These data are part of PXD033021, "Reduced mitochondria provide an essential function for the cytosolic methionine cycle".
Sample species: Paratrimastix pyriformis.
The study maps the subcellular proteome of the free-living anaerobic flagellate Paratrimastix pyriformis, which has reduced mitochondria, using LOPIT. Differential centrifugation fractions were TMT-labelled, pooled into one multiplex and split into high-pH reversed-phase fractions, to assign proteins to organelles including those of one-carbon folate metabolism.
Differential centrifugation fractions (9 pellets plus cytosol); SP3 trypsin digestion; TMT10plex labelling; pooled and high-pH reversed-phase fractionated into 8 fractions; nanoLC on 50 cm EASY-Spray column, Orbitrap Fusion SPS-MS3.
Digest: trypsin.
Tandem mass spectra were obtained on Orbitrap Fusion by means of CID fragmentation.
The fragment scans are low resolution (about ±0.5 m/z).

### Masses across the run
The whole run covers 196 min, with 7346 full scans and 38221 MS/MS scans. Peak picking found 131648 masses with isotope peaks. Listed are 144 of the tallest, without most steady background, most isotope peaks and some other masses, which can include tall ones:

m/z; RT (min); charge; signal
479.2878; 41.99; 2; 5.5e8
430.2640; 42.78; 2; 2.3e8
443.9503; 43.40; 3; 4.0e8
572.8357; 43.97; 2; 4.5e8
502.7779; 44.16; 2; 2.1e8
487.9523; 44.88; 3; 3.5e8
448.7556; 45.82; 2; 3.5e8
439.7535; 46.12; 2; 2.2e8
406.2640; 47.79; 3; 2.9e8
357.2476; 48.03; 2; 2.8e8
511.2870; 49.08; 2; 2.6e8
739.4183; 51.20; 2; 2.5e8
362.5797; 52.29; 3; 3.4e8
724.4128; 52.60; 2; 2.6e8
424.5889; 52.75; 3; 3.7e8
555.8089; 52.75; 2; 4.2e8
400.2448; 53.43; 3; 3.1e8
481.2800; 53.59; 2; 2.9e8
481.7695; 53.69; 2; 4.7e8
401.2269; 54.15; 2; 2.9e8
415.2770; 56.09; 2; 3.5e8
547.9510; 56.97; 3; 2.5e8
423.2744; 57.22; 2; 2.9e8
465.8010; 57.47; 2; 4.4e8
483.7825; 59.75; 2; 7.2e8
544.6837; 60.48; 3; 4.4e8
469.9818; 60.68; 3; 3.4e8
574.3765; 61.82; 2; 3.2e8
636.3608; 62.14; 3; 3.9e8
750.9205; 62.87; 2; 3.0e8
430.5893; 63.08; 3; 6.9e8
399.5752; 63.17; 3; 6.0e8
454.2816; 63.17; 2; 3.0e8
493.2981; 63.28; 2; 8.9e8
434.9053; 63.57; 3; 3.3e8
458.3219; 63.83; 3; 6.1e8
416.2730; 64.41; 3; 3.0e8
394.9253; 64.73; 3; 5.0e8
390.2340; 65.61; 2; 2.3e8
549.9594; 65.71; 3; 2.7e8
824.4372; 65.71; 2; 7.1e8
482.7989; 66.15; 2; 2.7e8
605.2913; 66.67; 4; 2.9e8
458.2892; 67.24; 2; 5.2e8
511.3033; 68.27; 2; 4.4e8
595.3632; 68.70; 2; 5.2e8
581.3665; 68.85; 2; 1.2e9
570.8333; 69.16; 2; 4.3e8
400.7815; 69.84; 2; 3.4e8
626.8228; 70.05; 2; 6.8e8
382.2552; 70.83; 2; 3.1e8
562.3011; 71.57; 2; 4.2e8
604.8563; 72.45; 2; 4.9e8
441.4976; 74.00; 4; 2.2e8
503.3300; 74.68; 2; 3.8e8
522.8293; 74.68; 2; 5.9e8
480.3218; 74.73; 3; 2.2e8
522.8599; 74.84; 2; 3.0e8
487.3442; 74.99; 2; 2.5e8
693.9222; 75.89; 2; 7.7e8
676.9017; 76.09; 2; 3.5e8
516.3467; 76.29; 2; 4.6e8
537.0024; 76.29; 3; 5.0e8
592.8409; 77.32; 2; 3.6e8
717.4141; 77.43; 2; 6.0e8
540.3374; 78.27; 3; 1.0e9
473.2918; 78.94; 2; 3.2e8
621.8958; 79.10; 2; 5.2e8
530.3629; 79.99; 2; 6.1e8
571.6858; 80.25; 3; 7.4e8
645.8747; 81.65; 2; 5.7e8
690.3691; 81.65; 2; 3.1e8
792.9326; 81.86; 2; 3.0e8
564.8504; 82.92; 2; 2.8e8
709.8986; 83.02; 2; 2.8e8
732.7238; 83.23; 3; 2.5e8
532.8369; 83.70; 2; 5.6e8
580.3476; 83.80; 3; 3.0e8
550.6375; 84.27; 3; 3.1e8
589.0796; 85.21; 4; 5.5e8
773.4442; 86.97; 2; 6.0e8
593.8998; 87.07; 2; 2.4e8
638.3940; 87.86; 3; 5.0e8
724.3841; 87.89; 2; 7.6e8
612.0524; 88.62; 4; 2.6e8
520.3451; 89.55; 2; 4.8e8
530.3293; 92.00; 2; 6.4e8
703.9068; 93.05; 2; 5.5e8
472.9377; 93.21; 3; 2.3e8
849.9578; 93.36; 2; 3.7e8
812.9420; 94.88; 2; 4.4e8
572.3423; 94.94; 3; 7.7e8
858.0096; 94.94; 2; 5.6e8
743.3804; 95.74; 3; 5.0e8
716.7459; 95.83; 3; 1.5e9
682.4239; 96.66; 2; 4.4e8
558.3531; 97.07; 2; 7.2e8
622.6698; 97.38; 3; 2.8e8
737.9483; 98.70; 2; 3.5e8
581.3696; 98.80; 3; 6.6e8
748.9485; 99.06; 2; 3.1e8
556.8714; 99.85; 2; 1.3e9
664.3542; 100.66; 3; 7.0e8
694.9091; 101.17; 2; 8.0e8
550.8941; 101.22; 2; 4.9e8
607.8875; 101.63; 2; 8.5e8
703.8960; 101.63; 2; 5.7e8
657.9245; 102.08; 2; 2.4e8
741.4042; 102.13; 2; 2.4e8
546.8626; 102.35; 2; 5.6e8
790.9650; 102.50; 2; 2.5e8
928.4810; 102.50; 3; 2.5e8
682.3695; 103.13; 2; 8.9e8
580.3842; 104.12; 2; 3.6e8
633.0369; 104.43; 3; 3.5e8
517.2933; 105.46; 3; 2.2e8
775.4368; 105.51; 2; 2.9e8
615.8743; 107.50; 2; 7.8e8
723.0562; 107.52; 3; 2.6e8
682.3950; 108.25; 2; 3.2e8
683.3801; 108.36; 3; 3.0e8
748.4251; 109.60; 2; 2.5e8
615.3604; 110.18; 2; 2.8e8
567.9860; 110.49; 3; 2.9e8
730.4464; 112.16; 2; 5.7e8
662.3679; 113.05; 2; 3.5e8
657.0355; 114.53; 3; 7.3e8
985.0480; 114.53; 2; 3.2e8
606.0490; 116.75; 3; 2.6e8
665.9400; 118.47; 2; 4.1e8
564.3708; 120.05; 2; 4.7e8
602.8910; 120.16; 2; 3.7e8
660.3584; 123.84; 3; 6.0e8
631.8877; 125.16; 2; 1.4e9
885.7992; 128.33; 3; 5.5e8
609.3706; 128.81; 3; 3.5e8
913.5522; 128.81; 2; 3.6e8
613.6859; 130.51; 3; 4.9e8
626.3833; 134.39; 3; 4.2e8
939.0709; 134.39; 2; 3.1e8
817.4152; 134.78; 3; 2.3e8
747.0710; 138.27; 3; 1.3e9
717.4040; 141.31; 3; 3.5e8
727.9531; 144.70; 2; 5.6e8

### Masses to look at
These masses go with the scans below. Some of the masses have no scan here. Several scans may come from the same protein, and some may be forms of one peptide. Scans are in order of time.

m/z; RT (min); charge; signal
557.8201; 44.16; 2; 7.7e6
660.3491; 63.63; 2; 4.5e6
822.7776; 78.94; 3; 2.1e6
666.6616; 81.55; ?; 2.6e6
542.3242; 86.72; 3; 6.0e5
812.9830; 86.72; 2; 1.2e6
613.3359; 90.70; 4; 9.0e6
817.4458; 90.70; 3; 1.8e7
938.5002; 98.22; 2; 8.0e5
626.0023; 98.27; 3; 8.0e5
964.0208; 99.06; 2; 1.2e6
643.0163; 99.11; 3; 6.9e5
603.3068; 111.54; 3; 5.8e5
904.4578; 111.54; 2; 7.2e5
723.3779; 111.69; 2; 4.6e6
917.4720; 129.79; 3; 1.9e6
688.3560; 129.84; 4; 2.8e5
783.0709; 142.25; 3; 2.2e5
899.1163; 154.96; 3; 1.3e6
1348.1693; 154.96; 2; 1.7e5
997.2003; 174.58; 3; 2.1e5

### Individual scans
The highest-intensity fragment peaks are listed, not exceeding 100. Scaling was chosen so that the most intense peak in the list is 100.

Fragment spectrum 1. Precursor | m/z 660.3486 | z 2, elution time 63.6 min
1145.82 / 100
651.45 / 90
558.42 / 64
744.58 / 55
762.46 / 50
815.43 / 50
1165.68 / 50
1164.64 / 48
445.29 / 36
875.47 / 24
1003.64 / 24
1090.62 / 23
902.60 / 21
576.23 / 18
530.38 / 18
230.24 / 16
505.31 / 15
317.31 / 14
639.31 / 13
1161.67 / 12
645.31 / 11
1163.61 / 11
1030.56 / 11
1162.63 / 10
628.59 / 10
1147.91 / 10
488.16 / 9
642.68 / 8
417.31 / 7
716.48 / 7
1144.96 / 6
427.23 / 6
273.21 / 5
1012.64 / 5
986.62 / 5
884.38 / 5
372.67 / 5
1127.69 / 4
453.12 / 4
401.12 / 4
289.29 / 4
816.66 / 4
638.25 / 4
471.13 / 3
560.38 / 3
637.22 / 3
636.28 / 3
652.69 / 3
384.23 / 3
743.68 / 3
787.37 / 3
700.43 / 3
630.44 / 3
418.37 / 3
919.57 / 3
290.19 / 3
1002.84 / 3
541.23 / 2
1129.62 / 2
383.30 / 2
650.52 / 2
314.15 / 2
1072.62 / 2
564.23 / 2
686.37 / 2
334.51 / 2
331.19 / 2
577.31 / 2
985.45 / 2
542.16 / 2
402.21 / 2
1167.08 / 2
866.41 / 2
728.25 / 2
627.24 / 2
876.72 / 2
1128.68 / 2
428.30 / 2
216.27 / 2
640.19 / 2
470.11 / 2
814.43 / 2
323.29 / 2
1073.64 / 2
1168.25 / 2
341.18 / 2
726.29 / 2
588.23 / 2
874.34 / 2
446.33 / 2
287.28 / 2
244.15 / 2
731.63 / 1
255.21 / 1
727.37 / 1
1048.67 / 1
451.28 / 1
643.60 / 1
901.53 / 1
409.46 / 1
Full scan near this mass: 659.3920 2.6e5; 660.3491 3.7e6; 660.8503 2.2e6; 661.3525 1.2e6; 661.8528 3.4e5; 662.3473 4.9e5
Marked peaks: 273.21: y2-NH3+, 289.29: a1+, 290.19: y2+, 317.31: b1+, 417.31: a2+, 427.23: b2-H2O+, 445.29: b2+, 446.33: b2+ 13C, 505.31: y4+, 530.38: a3+, 558.42: b3+, 576.23: y5+, 577.31: y5+ 13C, 651.45: p-H2O++, 716.48: a4+, 744.58: b4+, 762.46: y6+, 815.43: b5+, 875.47: y7+, 902.60: b6+, 986.62: y8-NH3+, 1003.64: y8+, 1012.64: b7-H2O+, 1030.56: b7+, 1127.69: b8-H2O+, 1145.82: b8+
Match: [+229.1629]-SQIWASQDR
ID confidence: 0.99
From: Narbonolide/10-deoxymethynolide synthase PikA1 (PAPYR_8948, A0ABQ8U9J5)

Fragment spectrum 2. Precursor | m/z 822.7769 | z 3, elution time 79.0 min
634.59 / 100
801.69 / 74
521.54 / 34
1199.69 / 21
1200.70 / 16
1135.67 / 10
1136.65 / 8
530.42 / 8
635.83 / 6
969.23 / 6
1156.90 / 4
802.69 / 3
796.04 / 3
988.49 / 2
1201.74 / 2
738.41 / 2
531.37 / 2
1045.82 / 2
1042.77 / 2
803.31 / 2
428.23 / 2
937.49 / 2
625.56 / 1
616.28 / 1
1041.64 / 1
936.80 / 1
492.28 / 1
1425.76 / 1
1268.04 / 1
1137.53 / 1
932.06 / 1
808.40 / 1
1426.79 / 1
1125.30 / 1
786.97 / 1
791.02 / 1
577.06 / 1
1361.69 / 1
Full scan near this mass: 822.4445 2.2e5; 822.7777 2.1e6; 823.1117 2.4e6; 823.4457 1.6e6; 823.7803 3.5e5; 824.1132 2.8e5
Marked peaks: 521.54: y6++, 530.42: y3+, 531.37: y3+ 13C, 634.59: y8++, 969.23: b13++, 988.49: y14++, 1199.69: b8+, 1200.70: b8+ 13C
Match: [+229.1629]-M[+15.9949]DLTTNYDPEPGK[+229.1629]PGK[+229.1629]
ID confidence: 0.90
From: Narbonolide/10-deoxymethynolide synthase PikA1 (PAPYR_8948, A0ABQ8U9J5)

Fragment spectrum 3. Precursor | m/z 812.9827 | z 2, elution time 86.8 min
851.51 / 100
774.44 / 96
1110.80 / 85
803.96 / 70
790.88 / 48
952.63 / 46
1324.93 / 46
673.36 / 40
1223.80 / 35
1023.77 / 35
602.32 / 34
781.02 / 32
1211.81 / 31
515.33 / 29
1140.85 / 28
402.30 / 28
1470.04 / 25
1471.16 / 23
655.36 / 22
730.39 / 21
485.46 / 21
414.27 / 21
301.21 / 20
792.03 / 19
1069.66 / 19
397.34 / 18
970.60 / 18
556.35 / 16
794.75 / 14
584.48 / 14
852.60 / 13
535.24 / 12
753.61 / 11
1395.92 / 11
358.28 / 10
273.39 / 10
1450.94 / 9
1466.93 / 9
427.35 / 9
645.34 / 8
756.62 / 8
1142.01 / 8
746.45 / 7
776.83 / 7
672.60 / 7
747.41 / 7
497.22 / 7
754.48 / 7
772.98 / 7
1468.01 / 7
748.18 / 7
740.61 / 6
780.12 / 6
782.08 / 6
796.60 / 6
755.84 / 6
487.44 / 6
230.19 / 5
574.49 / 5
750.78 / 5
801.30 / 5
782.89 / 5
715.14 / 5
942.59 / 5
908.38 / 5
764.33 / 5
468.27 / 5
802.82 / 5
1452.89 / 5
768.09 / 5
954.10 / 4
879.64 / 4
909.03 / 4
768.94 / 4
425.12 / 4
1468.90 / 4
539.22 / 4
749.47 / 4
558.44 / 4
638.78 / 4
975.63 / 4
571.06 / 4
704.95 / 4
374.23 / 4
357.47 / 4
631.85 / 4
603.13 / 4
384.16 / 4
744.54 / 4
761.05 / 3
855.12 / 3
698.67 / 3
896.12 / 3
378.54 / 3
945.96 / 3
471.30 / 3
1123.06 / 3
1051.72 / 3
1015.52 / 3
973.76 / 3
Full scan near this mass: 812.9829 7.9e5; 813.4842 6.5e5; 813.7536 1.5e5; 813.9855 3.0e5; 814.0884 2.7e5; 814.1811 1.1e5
Marked peaks: 273.39: a1+, 301.21: b1+, 374.23: a2+, 384.16: b2-H2O+, 397.34: y4-NH3+, 402.30: b2+, 414.27: y4+, 485.46: y5+, 487.44: a3+, 497.22: b3-H2O+, 515.33: b3+, 556.35: y6+, 574.49: a4+, 584.48: b4-H2O+, 602.32: b4+, 603.13: b4+ 13C, 645.34: a5+, 655.36: y7+ or b5-H2O+, 673.36: b5+, 746.45: a6+, 756.62: b6-H2O+, 774.44: b6+, 803.96: p-H2O++, 851.51: y9+, 852.60: y9+ 13C, 942.59: a8+, 952.63: y10+, 970.60: b8+, 1023.77: y11+, 1051.72: b9-H2O+, 1069.66: b9+, 1110.80: y12+, 1140.85: b10+, 1142.01: b10+ 13C, 1211.81: b11+, 1223.80: y13+, 1324.93: y14+, 1450.94: b14+
Match: [+229.1629]-ATLSATPVVAAPAAR
ID confidence: 0.99
From: Narbonolide/10-deoxymethynolide synthase PikA1 (PAPYR_8948, A0ABQ8U9J5)

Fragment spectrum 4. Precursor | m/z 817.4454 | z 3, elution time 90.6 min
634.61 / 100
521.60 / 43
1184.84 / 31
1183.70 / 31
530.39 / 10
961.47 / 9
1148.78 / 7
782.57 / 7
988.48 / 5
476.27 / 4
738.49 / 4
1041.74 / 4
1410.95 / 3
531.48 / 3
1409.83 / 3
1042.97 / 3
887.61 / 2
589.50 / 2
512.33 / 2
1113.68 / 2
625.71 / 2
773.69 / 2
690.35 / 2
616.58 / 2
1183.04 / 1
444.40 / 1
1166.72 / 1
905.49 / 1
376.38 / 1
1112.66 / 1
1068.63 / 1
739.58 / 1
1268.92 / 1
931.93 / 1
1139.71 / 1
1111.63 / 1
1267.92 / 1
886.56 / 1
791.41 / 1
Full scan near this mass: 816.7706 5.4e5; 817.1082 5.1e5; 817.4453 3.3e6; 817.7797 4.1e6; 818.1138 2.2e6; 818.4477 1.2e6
Relative to scan 2, this peptide measures about 15.99 Da lighter. Recurring here: scan 2's y3+, y6++, y8++ and y14++. Moved by the same mass, divided by the ion's charge: scan 2's b8+ to 1183.70, b13++ to 961.47.
Marked peaks: 476.27: b2+, 521.60: y6++, 530.39: y3+, 531.48: y3+ 13C, 634.61: y8++, 782.57: b12++, 961.47: b13++, 988.48: y14++, 1041.74: y6+, 1183.70: b8+, 1409.83: b10+
Match: [+229.1629]-MDLTTNYDPEPGK[+229.1629]PGK[+229.1629]
ID confidence: 0.99
From: Narbonolide/10-deoxymethynolide synthase PikA1 (PAPYR_8948, A0ABQ8U9J5)

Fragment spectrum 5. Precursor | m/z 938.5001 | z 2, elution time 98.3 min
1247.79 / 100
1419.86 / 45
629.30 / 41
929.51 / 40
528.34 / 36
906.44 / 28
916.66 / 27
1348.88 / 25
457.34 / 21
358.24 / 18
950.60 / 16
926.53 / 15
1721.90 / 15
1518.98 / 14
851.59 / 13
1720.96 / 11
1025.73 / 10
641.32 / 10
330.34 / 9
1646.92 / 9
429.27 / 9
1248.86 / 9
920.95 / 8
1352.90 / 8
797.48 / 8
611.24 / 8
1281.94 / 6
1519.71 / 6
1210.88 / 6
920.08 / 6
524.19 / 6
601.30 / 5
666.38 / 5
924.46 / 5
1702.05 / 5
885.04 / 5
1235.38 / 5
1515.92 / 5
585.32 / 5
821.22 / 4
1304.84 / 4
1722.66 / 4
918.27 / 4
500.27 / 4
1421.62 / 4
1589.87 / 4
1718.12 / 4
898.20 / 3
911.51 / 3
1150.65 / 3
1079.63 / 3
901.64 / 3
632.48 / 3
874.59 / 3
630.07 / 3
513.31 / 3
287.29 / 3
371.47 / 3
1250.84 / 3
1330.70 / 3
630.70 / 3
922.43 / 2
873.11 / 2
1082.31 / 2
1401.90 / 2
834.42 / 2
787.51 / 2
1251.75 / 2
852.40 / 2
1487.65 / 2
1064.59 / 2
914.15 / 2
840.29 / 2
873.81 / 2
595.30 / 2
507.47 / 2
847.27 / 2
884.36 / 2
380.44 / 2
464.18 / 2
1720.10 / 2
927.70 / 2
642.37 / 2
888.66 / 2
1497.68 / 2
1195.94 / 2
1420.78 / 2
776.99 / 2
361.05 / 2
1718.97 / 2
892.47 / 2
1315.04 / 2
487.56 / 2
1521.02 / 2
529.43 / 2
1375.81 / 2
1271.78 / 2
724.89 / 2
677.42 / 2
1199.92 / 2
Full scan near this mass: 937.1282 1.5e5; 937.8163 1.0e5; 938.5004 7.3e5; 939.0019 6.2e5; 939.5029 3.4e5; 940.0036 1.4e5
Marked peaks: 287.29: b1+, 330.34: a2+, 358.24: b2+, 429.27: a3+, 457.34: b3+, 507.47: y3-NH3+, 524.19: y3+, 528.34: b4+, 529.43: b4+ 13C, 595.30: y4+, 629.30: b5+, 666.38: y5+, 797.48: b7+, 834.42: y7-NH3+, 851.59: y7+, 852.40: y7+ 13C, 926.53: b8+, 927.70: b8+ 13C, 929.51: p-H2O++, 950.60: y8+, 1025.73: b9+, 1064.59: b10-H2O+, 1079.63: y9+, 1150.65: y10+, 1210.88: b11+, 1247.79: y11+, 1248.86: y11+ 13C, 1281.94: b12+, 1330.70: y12-H2O+, 1348.88: y12+, 1352.90: b13+, 1401.90: y13-H2O+, 1419.86: y13+, 1420.78: y13+ 13C, 1515.92: b14+, 1518.98: y14+, 1589.87: y15+, 1702.05: b15+
Match: [+229.1629]-GAVATPAEVGQAAYWR
ID confidence: 0.99
From: Narbonolide/10-deoxymethynolide synthase PikA1 (PAPYR_8948, A0ABQ8U9J5)

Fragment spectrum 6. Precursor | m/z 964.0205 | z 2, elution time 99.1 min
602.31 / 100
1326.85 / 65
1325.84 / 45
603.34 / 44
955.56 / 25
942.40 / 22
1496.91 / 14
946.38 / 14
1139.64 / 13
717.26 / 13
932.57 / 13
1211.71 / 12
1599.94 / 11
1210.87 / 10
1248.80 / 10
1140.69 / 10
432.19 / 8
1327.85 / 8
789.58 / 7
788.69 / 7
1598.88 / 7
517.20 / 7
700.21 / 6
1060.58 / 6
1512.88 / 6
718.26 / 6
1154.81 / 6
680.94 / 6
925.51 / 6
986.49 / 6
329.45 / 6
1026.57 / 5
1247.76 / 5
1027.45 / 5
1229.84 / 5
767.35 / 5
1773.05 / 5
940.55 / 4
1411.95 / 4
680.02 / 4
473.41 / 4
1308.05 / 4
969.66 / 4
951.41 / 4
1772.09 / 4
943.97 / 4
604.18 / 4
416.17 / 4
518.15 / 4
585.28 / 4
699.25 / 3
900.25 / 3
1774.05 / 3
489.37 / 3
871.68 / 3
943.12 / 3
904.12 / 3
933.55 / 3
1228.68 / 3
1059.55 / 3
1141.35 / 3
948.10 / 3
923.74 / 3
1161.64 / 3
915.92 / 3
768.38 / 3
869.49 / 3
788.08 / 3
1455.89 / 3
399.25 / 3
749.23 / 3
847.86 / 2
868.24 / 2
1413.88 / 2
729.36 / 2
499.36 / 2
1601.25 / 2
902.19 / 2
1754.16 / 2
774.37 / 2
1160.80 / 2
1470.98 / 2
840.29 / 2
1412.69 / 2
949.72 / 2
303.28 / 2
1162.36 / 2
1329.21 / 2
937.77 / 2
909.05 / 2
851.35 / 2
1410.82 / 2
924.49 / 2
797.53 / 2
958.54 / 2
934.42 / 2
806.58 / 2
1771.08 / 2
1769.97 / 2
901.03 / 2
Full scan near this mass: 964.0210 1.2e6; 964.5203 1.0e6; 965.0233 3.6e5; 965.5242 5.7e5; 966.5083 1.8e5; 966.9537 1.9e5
Marked peaks: 303.28: y3+, 329.45: b1+, 489.37: a3+, 499.36: b3-H2O+, 602.31: y6+, 603.34: y6+ 13C, 717.26: y7+, 718.26: y7+ 13C, 767.35: b5+, 768.38: b5+ 13C, 940.55: y10-H2O+, 951.41: b7-H2O+, 969.66: b7+, 1026.57: b8+, 1059.55: y11+, 1139.64: b9+, 1140.69: b9+ 13C, 1160.80: y12+, 1210.87: b10+, 1229.84: y13-H2O+, 1247.76: y13+, 1325.84: b11+, 1412.69: b12+, 1598.88: y16+
Match: [+229.1629]-VSTYSTTGIAN[+0.9840]SVLAGR
ID confidence: 0.99
From: Narbonolide/10-deoxymethynolide synthase PikA1 (PAPYR_8948, A0ABQ8U9J5)

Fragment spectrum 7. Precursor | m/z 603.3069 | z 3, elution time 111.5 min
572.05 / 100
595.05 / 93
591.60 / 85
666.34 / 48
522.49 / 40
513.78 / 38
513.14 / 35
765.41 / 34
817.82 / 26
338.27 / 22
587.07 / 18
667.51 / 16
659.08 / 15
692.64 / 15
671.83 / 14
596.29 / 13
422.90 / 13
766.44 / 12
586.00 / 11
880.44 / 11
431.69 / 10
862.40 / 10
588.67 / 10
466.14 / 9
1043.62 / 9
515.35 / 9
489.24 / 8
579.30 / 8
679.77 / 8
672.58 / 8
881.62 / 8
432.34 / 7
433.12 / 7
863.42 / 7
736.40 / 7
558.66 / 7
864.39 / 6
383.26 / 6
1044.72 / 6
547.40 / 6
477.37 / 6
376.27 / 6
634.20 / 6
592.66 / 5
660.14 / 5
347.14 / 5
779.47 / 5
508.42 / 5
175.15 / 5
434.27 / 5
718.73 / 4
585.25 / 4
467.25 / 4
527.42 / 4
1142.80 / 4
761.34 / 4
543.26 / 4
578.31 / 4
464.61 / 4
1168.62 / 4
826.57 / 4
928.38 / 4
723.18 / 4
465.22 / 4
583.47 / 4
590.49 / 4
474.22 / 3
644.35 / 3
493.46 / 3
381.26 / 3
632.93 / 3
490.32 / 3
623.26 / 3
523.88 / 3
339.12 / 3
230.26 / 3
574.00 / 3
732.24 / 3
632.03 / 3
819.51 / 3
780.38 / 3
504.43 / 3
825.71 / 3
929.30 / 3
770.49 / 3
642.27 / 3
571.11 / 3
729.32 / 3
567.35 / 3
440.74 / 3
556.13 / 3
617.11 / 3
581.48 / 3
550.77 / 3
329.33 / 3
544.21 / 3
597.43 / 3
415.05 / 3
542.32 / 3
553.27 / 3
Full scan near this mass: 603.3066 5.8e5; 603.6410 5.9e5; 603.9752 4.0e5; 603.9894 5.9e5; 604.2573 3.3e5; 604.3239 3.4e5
Marked peaks: 175.15: y1+, 338.27: y2+, 383.26: y6++, 431.69: b6-H2O++, 466.14: y3+, 508.42: b2+, 513.14: b7-H2O++, 515.35: y8++, 522.49: b7++, 572.05: b8++, 579.30: b3+, 595.05: y4+, 666.34: y5+, 667.51: y5+ 13C, 671.83: b10++, 692.64: b4+, 765.41: y6+, 766.44: y6+ 13C, 779.47: b5+, 780.38: b5+ 13C, 817.82: b12++, 862.40: b6-H2O+, 880.44: b6+, 881.62: b6+ 13C, 928.38: y7+, 1043.62: b7+, 1044.72: b7+ 13C
Match: [+229.1629]-YDALSTYVAEQYR
ID confidence: 0.99
From: Narbonolide/10-deoxymethynolide synthase PikA1 (PAPYR_8948, A0ABQ8U9J5)

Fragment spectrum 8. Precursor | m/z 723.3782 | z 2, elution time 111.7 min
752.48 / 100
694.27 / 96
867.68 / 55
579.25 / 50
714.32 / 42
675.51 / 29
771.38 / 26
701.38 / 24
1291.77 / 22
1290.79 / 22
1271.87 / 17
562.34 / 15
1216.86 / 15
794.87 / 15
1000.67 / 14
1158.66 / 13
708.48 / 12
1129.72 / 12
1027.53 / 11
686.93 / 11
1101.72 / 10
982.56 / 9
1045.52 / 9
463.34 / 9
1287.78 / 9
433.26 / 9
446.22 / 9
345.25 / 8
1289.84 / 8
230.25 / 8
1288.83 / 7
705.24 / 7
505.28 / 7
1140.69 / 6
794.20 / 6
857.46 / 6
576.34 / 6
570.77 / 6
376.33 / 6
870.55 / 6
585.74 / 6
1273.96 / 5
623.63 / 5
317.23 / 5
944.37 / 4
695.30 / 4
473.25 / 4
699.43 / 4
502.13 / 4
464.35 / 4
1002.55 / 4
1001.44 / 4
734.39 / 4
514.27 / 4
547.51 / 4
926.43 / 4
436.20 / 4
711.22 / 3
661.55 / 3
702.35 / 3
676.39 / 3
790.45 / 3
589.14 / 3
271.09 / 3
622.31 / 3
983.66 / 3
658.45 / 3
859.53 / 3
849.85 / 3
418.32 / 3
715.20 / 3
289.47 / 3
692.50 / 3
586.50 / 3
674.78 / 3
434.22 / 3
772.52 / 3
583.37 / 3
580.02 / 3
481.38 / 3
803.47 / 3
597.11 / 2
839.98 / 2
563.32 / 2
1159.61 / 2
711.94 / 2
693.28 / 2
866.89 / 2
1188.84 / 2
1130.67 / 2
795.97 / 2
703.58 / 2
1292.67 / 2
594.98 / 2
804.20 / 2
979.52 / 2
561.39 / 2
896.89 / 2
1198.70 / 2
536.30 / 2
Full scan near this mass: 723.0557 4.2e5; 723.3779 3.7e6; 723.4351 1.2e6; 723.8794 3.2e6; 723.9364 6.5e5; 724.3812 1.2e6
Marked peaks: 317.23: b1+, 446.22: b2-H2O+, 561.39: b3-H2O+, 562.34: b3-NH3+, 563.32: b3-NH3+ 13C, 579.25: b3+, 694.27: b4+, 695.30: b4+ 13C, 714.32: p-H2O++, 734.39: y6-H2O+, 752.48: y6+, 857.46: b5+, 867.68: y7+, 926.43: b6-H2O+, 944.37: b6+, 982.56: y8+, 983.66: y8+ 13C, 1027.53: b7-H2O+, 1045.52: b7+, 1129.72: y9+, 1140.69: b8-H2O+, 1158.66: b8+, 1159.61: b8+ 13C, 1271.87: b9+
Match: [+229.1629]-SFDDYSTLLR
ID confidence: 0.99
From: Narbonolide/10-deoxymethynolide synthase PikA1 (PAPYR_8948, A0ABQ8U9J5)

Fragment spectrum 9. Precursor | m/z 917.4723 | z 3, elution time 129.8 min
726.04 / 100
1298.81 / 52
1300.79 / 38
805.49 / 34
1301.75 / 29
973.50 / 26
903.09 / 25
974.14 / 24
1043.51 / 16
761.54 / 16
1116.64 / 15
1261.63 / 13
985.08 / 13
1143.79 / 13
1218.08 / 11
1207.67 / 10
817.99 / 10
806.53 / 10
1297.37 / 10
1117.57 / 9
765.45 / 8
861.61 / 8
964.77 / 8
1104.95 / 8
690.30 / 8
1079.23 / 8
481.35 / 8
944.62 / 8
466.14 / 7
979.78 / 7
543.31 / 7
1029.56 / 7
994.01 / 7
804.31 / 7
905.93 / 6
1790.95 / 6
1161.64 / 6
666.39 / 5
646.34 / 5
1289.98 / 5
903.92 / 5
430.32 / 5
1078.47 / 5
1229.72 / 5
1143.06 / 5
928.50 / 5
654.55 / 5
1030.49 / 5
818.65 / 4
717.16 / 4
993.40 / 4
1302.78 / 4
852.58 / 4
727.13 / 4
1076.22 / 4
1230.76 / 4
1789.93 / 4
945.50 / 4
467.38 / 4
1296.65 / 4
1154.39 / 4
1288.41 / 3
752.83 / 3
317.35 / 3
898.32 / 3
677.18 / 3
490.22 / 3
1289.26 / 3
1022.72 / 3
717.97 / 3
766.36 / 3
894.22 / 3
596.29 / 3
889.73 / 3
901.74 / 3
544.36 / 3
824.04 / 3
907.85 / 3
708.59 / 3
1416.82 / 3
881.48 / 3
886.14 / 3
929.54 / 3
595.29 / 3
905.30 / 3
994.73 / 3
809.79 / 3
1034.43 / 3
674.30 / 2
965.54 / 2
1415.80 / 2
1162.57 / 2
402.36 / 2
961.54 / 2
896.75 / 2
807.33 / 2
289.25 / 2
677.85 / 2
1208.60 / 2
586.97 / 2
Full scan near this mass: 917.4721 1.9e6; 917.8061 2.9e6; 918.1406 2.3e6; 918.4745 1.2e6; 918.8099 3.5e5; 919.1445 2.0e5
Relative to scan 7, this peptide measures about 942.50 Da heavier. Recurring here: that scan's y3+, y4+, y5+, y6+ and y7+. Shifted by that mass, divided by the ion's charge: that scan's b8++ to 1043.51 (b16++ here).
Marked peaks: 289.25: a1+, 317.35: b1+, 402.36: a2+, 430.32: b2+, 466.14: y3+, 543.31: b3+, 544.36: b3+ 13C, 595.29: y4+, 666.39: y5+, 708.59: y12++, 726.04: b10++, 761.54: b11++, 765.45: y6+, 766.36: y6+ 13C, 805.49: b5+, 806.53: b5+ 13C, 817.99: b12++, 861.61: b13++, 903.09: b14-H2O++, 928.50: y7+, 929.54: y7+ 13C, 944.62: b6-NH3+, 945.50: b6-NH3+ 13C, 961.54: b6+, 964.77: y16-H2O++, 973.50: y16++, 1029.56: y8+, 1030.49: y8+ 13C, 1043.51: b16++, 1104.95: y18++, 1116.64: y9+, 1117.57: y9+ 13C, 1218.08: y20++, 1229.72: y10+, 1230.76: y10+ 13C, 1300.79: y11+, 1301.75: y11+ 13C, 1415.80: y12+, 1789.93: y15+
Match: [+229.1629]-SLLFDRPNYDALSTYVAEQYR
ID confidence: 0.99
From: Narbonolide/10-deoxymethynolide synthase PikA1 (PAPYR_8948, A0ABQ8U9J5)

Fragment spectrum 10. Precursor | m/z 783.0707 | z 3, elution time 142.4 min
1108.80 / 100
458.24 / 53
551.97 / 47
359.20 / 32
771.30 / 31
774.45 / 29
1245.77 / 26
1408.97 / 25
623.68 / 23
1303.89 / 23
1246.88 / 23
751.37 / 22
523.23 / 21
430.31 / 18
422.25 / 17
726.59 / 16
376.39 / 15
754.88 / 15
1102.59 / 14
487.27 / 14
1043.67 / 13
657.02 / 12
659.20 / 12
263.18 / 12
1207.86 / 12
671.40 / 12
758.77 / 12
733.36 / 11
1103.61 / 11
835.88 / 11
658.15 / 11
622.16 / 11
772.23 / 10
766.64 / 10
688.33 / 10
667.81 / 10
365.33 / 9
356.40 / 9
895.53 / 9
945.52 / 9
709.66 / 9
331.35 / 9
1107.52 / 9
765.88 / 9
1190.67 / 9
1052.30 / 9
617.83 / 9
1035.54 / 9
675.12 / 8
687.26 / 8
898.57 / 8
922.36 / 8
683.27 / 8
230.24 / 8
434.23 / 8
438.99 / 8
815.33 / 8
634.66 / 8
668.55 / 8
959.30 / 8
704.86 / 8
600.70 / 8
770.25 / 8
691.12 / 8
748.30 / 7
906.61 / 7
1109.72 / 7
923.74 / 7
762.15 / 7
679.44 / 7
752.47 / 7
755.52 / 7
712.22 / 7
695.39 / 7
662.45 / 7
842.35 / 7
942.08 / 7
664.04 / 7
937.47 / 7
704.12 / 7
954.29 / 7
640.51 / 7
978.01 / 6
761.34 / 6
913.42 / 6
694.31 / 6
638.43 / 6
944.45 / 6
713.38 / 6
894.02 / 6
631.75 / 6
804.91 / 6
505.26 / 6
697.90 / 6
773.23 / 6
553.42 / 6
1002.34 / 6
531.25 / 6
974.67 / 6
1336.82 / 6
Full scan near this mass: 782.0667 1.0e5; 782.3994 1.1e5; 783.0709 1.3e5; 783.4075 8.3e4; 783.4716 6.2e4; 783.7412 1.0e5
Marked peaks: 365.33: b5++, 434.23: b2+, 487.27: b7++, 531.25: y5+, 551.97: b8++, 623.68: y11++, 657.02: b10++, 771.30: b12++, 835.88: b13++, 842.35: b6+, 922.36: y8+, 945.52: a7+, 1035.54: y9+, 1102.59: b8+, 1103.61: b8+ 13C, 1245.77: y11+, 1246.88: y11+ 13C
Match: [+229.1629]-GFHSALMEPILDEFEGVAR
ID confidence: 0.99
From: Narbonolide/10-deoxymethynolide synthase PikA1 (PAPYR_8948, A0ABQ8U9J5)

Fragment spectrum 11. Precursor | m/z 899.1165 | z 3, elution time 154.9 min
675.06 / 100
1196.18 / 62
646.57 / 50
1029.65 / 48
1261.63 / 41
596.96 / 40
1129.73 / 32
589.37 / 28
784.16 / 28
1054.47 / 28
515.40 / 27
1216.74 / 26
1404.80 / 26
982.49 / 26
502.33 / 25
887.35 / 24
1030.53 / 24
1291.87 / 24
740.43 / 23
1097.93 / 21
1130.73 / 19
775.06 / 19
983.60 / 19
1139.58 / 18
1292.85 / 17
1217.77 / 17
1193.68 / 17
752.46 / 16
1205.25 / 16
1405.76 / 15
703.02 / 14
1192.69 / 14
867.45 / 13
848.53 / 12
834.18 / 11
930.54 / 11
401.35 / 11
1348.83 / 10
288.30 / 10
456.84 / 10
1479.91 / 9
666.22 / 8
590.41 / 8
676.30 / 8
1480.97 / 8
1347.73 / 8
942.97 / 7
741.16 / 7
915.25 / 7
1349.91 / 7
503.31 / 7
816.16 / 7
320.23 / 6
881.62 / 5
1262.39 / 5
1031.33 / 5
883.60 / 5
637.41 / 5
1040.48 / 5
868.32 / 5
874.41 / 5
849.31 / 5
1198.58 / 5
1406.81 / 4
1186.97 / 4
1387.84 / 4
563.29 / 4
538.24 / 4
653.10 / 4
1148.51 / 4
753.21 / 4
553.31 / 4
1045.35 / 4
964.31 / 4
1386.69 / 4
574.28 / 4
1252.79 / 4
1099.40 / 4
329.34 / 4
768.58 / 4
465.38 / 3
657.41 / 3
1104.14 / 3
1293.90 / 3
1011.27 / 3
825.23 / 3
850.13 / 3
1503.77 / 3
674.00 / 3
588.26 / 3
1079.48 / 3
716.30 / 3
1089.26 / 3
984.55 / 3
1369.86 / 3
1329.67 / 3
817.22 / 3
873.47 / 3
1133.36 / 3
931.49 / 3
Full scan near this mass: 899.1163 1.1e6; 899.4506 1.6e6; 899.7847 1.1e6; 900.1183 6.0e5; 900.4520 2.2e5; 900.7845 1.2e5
Against scan 8, the neutral mass is about 1249.59 Da heavier. Shared peaks include scan 8's y7+, y8+ and y9+.
Marked peaks: 288.30: y2+, 329.34: b1+, 401.35: y3+, 502.33: y4+, 503.31: y4+ 13C, 515.40: b8++, 574.28: b3+, 589.37: y5+, 590.41: y5+ 13C, 596.96: b9++, 646.57: b10++, 657.41: b4-H2O+, 666.22: b11-H2O++ or y11-NH3++, 675.06: b11++, 703.02: y12++, 740.43: b12++, 752.46: y6+ or y13++, 775.06: b13-H2O++, 784.16: b13++, 834.18: y14++, 848.53: b14-H2O++, 867.45: y7+, 868.32: y7+ 13C, 873.47: b6+, 883.60: y15++, 915.25: b15++, 930.54: b7+, 931.49: b7+ 13C, 982.49: y8+, 983.60: y8+ 13C, 1011.27: y18++, 1029.65: b8+, 1030.53: b8+ 13C, 1054.47: b17++, 1097.93: b18++, 1129.73: y9+, 1130.73: y9+ 13C, 1192.69: b9+, 1198.58: y10-H2O+, 1216.74: y10+, 1217.77: y10+ 13C, 1291.87: b10+, 1292.85: b10+ 13C, 1347.73: y11+, 1348.83: b11+, 1349.91: b11+ 13C, 1404.80: y12+, 1405.76: y12+ 13C, 1479.91: b12+, 1480.97: b12+ 13C, 1503.77: y13+
Match: [+229.1629]-VMNTPTGVYVGMSFDDYSTLLR
ID confidence: 0.99
From: Narbonolide/10-deoxymethynolide synthase PikA1 (PAPYR_8948, A0ABQ8U9J5)

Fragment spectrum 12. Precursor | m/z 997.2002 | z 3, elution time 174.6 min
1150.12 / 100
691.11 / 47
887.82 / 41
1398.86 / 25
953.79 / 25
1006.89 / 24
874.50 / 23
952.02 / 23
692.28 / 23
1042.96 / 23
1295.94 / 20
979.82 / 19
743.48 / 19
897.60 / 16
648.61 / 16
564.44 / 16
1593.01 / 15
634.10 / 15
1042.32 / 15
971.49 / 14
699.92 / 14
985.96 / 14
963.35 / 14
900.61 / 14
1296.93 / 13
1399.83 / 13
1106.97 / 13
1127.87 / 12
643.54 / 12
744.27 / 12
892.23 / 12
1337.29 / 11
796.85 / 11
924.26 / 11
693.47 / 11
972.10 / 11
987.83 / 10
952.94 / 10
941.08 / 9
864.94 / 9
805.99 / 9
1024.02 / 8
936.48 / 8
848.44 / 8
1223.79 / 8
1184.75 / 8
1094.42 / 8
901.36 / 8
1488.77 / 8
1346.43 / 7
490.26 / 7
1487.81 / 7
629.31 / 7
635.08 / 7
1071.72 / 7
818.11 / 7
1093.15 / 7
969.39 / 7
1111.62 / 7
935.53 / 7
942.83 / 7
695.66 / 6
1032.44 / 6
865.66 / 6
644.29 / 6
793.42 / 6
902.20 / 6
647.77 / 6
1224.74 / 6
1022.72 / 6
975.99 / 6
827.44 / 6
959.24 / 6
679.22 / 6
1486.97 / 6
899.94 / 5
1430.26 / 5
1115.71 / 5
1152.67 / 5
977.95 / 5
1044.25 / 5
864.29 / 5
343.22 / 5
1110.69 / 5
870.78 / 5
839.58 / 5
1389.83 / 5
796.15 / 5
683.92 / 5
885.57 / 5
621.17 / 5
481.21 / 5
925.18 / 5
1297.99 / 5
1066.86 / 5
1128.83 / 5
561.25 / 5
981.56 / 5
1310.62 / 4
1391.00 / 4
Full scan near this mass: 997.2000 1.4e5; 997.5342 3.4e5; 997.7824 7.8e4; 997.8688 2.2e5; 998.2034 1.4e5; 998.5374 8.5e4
Marked peaks: 481.21: y4+, 643.54: b10++, 796.85: y14++, 827.44: b14++, 848.44: y7+, 963.35: y8+, 1150.12: b19++, 1184.75: b9+, 1398.86: b11+, 1399.83: b11+ 13C
Match: [+229.1629]-NQLNDSLGLTLPASLLFDRPNYDAL
ID confidence: 0.90
From: Narbonolide/10-deoxymethynolide synthase PikA1 (PAPYR_8948, A0ABQ8U9J5)

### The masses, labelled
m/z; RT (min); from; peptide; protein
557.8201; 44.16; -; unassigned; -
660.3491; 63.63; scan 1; [+229.1629]-SQIWASQDR; Narbonolide/10-deoxymethynolide synthase PikA1 (A0ABQ8U9J5)
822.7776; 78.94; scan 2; [+229.1629]-M[+15.9949]DLTTNYDPEPGK[+229.1629]PGK[+229.1629]; Narbonolide/10-deoxymethynolide synthase PikA1 (A0ABQ8U9J5)
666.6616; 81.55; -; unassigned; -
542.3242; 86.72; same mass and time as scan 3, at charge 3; [+229.1629]-ATLSATPVVAAPAAR; Narbonolide/10-deoxymethynolide synthase PikA1 (A0ABQ8U9J5)
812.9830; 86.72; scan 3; [+229.1629]-ATLSATPVVAAPAAR; Narbonolide/10-deoxymethynolide synthase PikA1 (A0ABQ8U9J5)
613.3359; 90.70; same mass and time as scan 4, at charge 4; [+229.1629]-MDLTTNYDPEPGK[+229.1629]PGK[+229.1629]; Narbonolide/10-deoxymethynolide synthase PikA1 (A0ABQ8U9J5)
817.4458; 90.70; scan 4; [+229.1629]-MDLTTNYDPEPGK[+229.1629]PGK[+229.1629]; Narbonolide/10-deoxymethynolide synthase PikA1 (A0ABQ8U9J5)
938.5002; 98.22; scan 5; [+229.1629]-GAVATPAEVGQAAYWR; Narbonolide/10-deoxymethynolide synthase PikA1 (A0ABQ8U9J5)
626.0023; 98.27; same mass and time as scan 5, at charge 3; [+229.1629]-GAVATPAEVGQAAYWR; Narbonolide/10-deoxymethynolide synthase PikA1 (A0ABQ8U9J5)
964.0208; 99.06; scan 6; [+229.1629]-VSTYSTTGIAN[+0.9840]SVLAGR; Narbonolide/10-deoxymethynolide synthase PikA1 (A0ABQ8U9J5)
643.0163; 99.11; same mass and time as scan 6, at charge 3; [+229.1629]-VSTYSTTGIAN[+0.9840]SVLAGR; Narbonolide/10-deoxymethynolide synthase PikA1 (A0ABQ8U9J5)
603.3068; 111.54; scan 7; [+229.1629]-YDALSTYVAEQYR; Narbonolide/10-deoxymethynolide synthase PikA1 (A0ABQ8U9J5)
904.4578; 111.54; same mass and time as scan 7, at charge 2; [+229.1629]-YDALSTYVAEQYR; Narbonolide/10-deoxymethynolide synthase PikA1 (A0ABQ8U9J5)
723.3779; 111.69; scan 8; [+229.1629]-SFDDYSTLLR; Narbonolide/10-deoxymethynolide synthase PikA1 (A0ABQ8U9J5)
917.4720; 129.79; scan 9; [+229.1629]-SLLFDRPNYDALSTYVAEQYR; Narbonolide/10-deoxymethynolide synthase PikA1 (A0ABQ8U9J5)
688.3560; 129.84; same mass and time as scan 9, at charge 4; [+229.1629]-SLLFDRPNYDALSTYVAEQYR; Narbonolide/10-deoxymethynolide synthase PikA1 (A0ABQ8U9J5)
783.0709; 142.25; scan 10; [+229.1629]-GFHSALMEPILDEFEGVAR; Narbonolide/10-deoxymethynolide synthase PikA1 (A0ABQ8U9J5)
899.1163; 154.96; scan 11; [+229.1629]-VMNTPTGVYVGMSFDDYSTLLR; Narbonolide/10-deoxymethynolide synthase PikA1 (A0ABQ8U9J5)
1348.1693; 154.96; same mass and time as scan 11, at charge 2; [+229.1629]-VMNTPTGVYVGMSFDDYSTLLR; Narbonolide/10-deoxymethynolide synthase PikA1 (A0ABQ8U9J5)
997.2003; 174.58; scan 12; [+229.1629]-NQLNDSLGLTLPASLLFDRPNYDAL; Narbonolide/10-deoxymethynolide synthase PikA1 (A0ABQ8U9J5)

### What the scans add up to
- Scans 1, 2, 3, 4, 5, 6, 7, 8, 9, 10, 11 and 12: 11 peptides of Narbonolide/10-deoxymethynolide synthase PikA1 (PAPYR_8948, A0ABQ8U9J5). These scans cover residues 8672-8690, 8709-8724, 8951-8965, 9002-9010, 9199-9232, 9320-9335, 9390-9411 and 9418-9434 of its 17079 residues.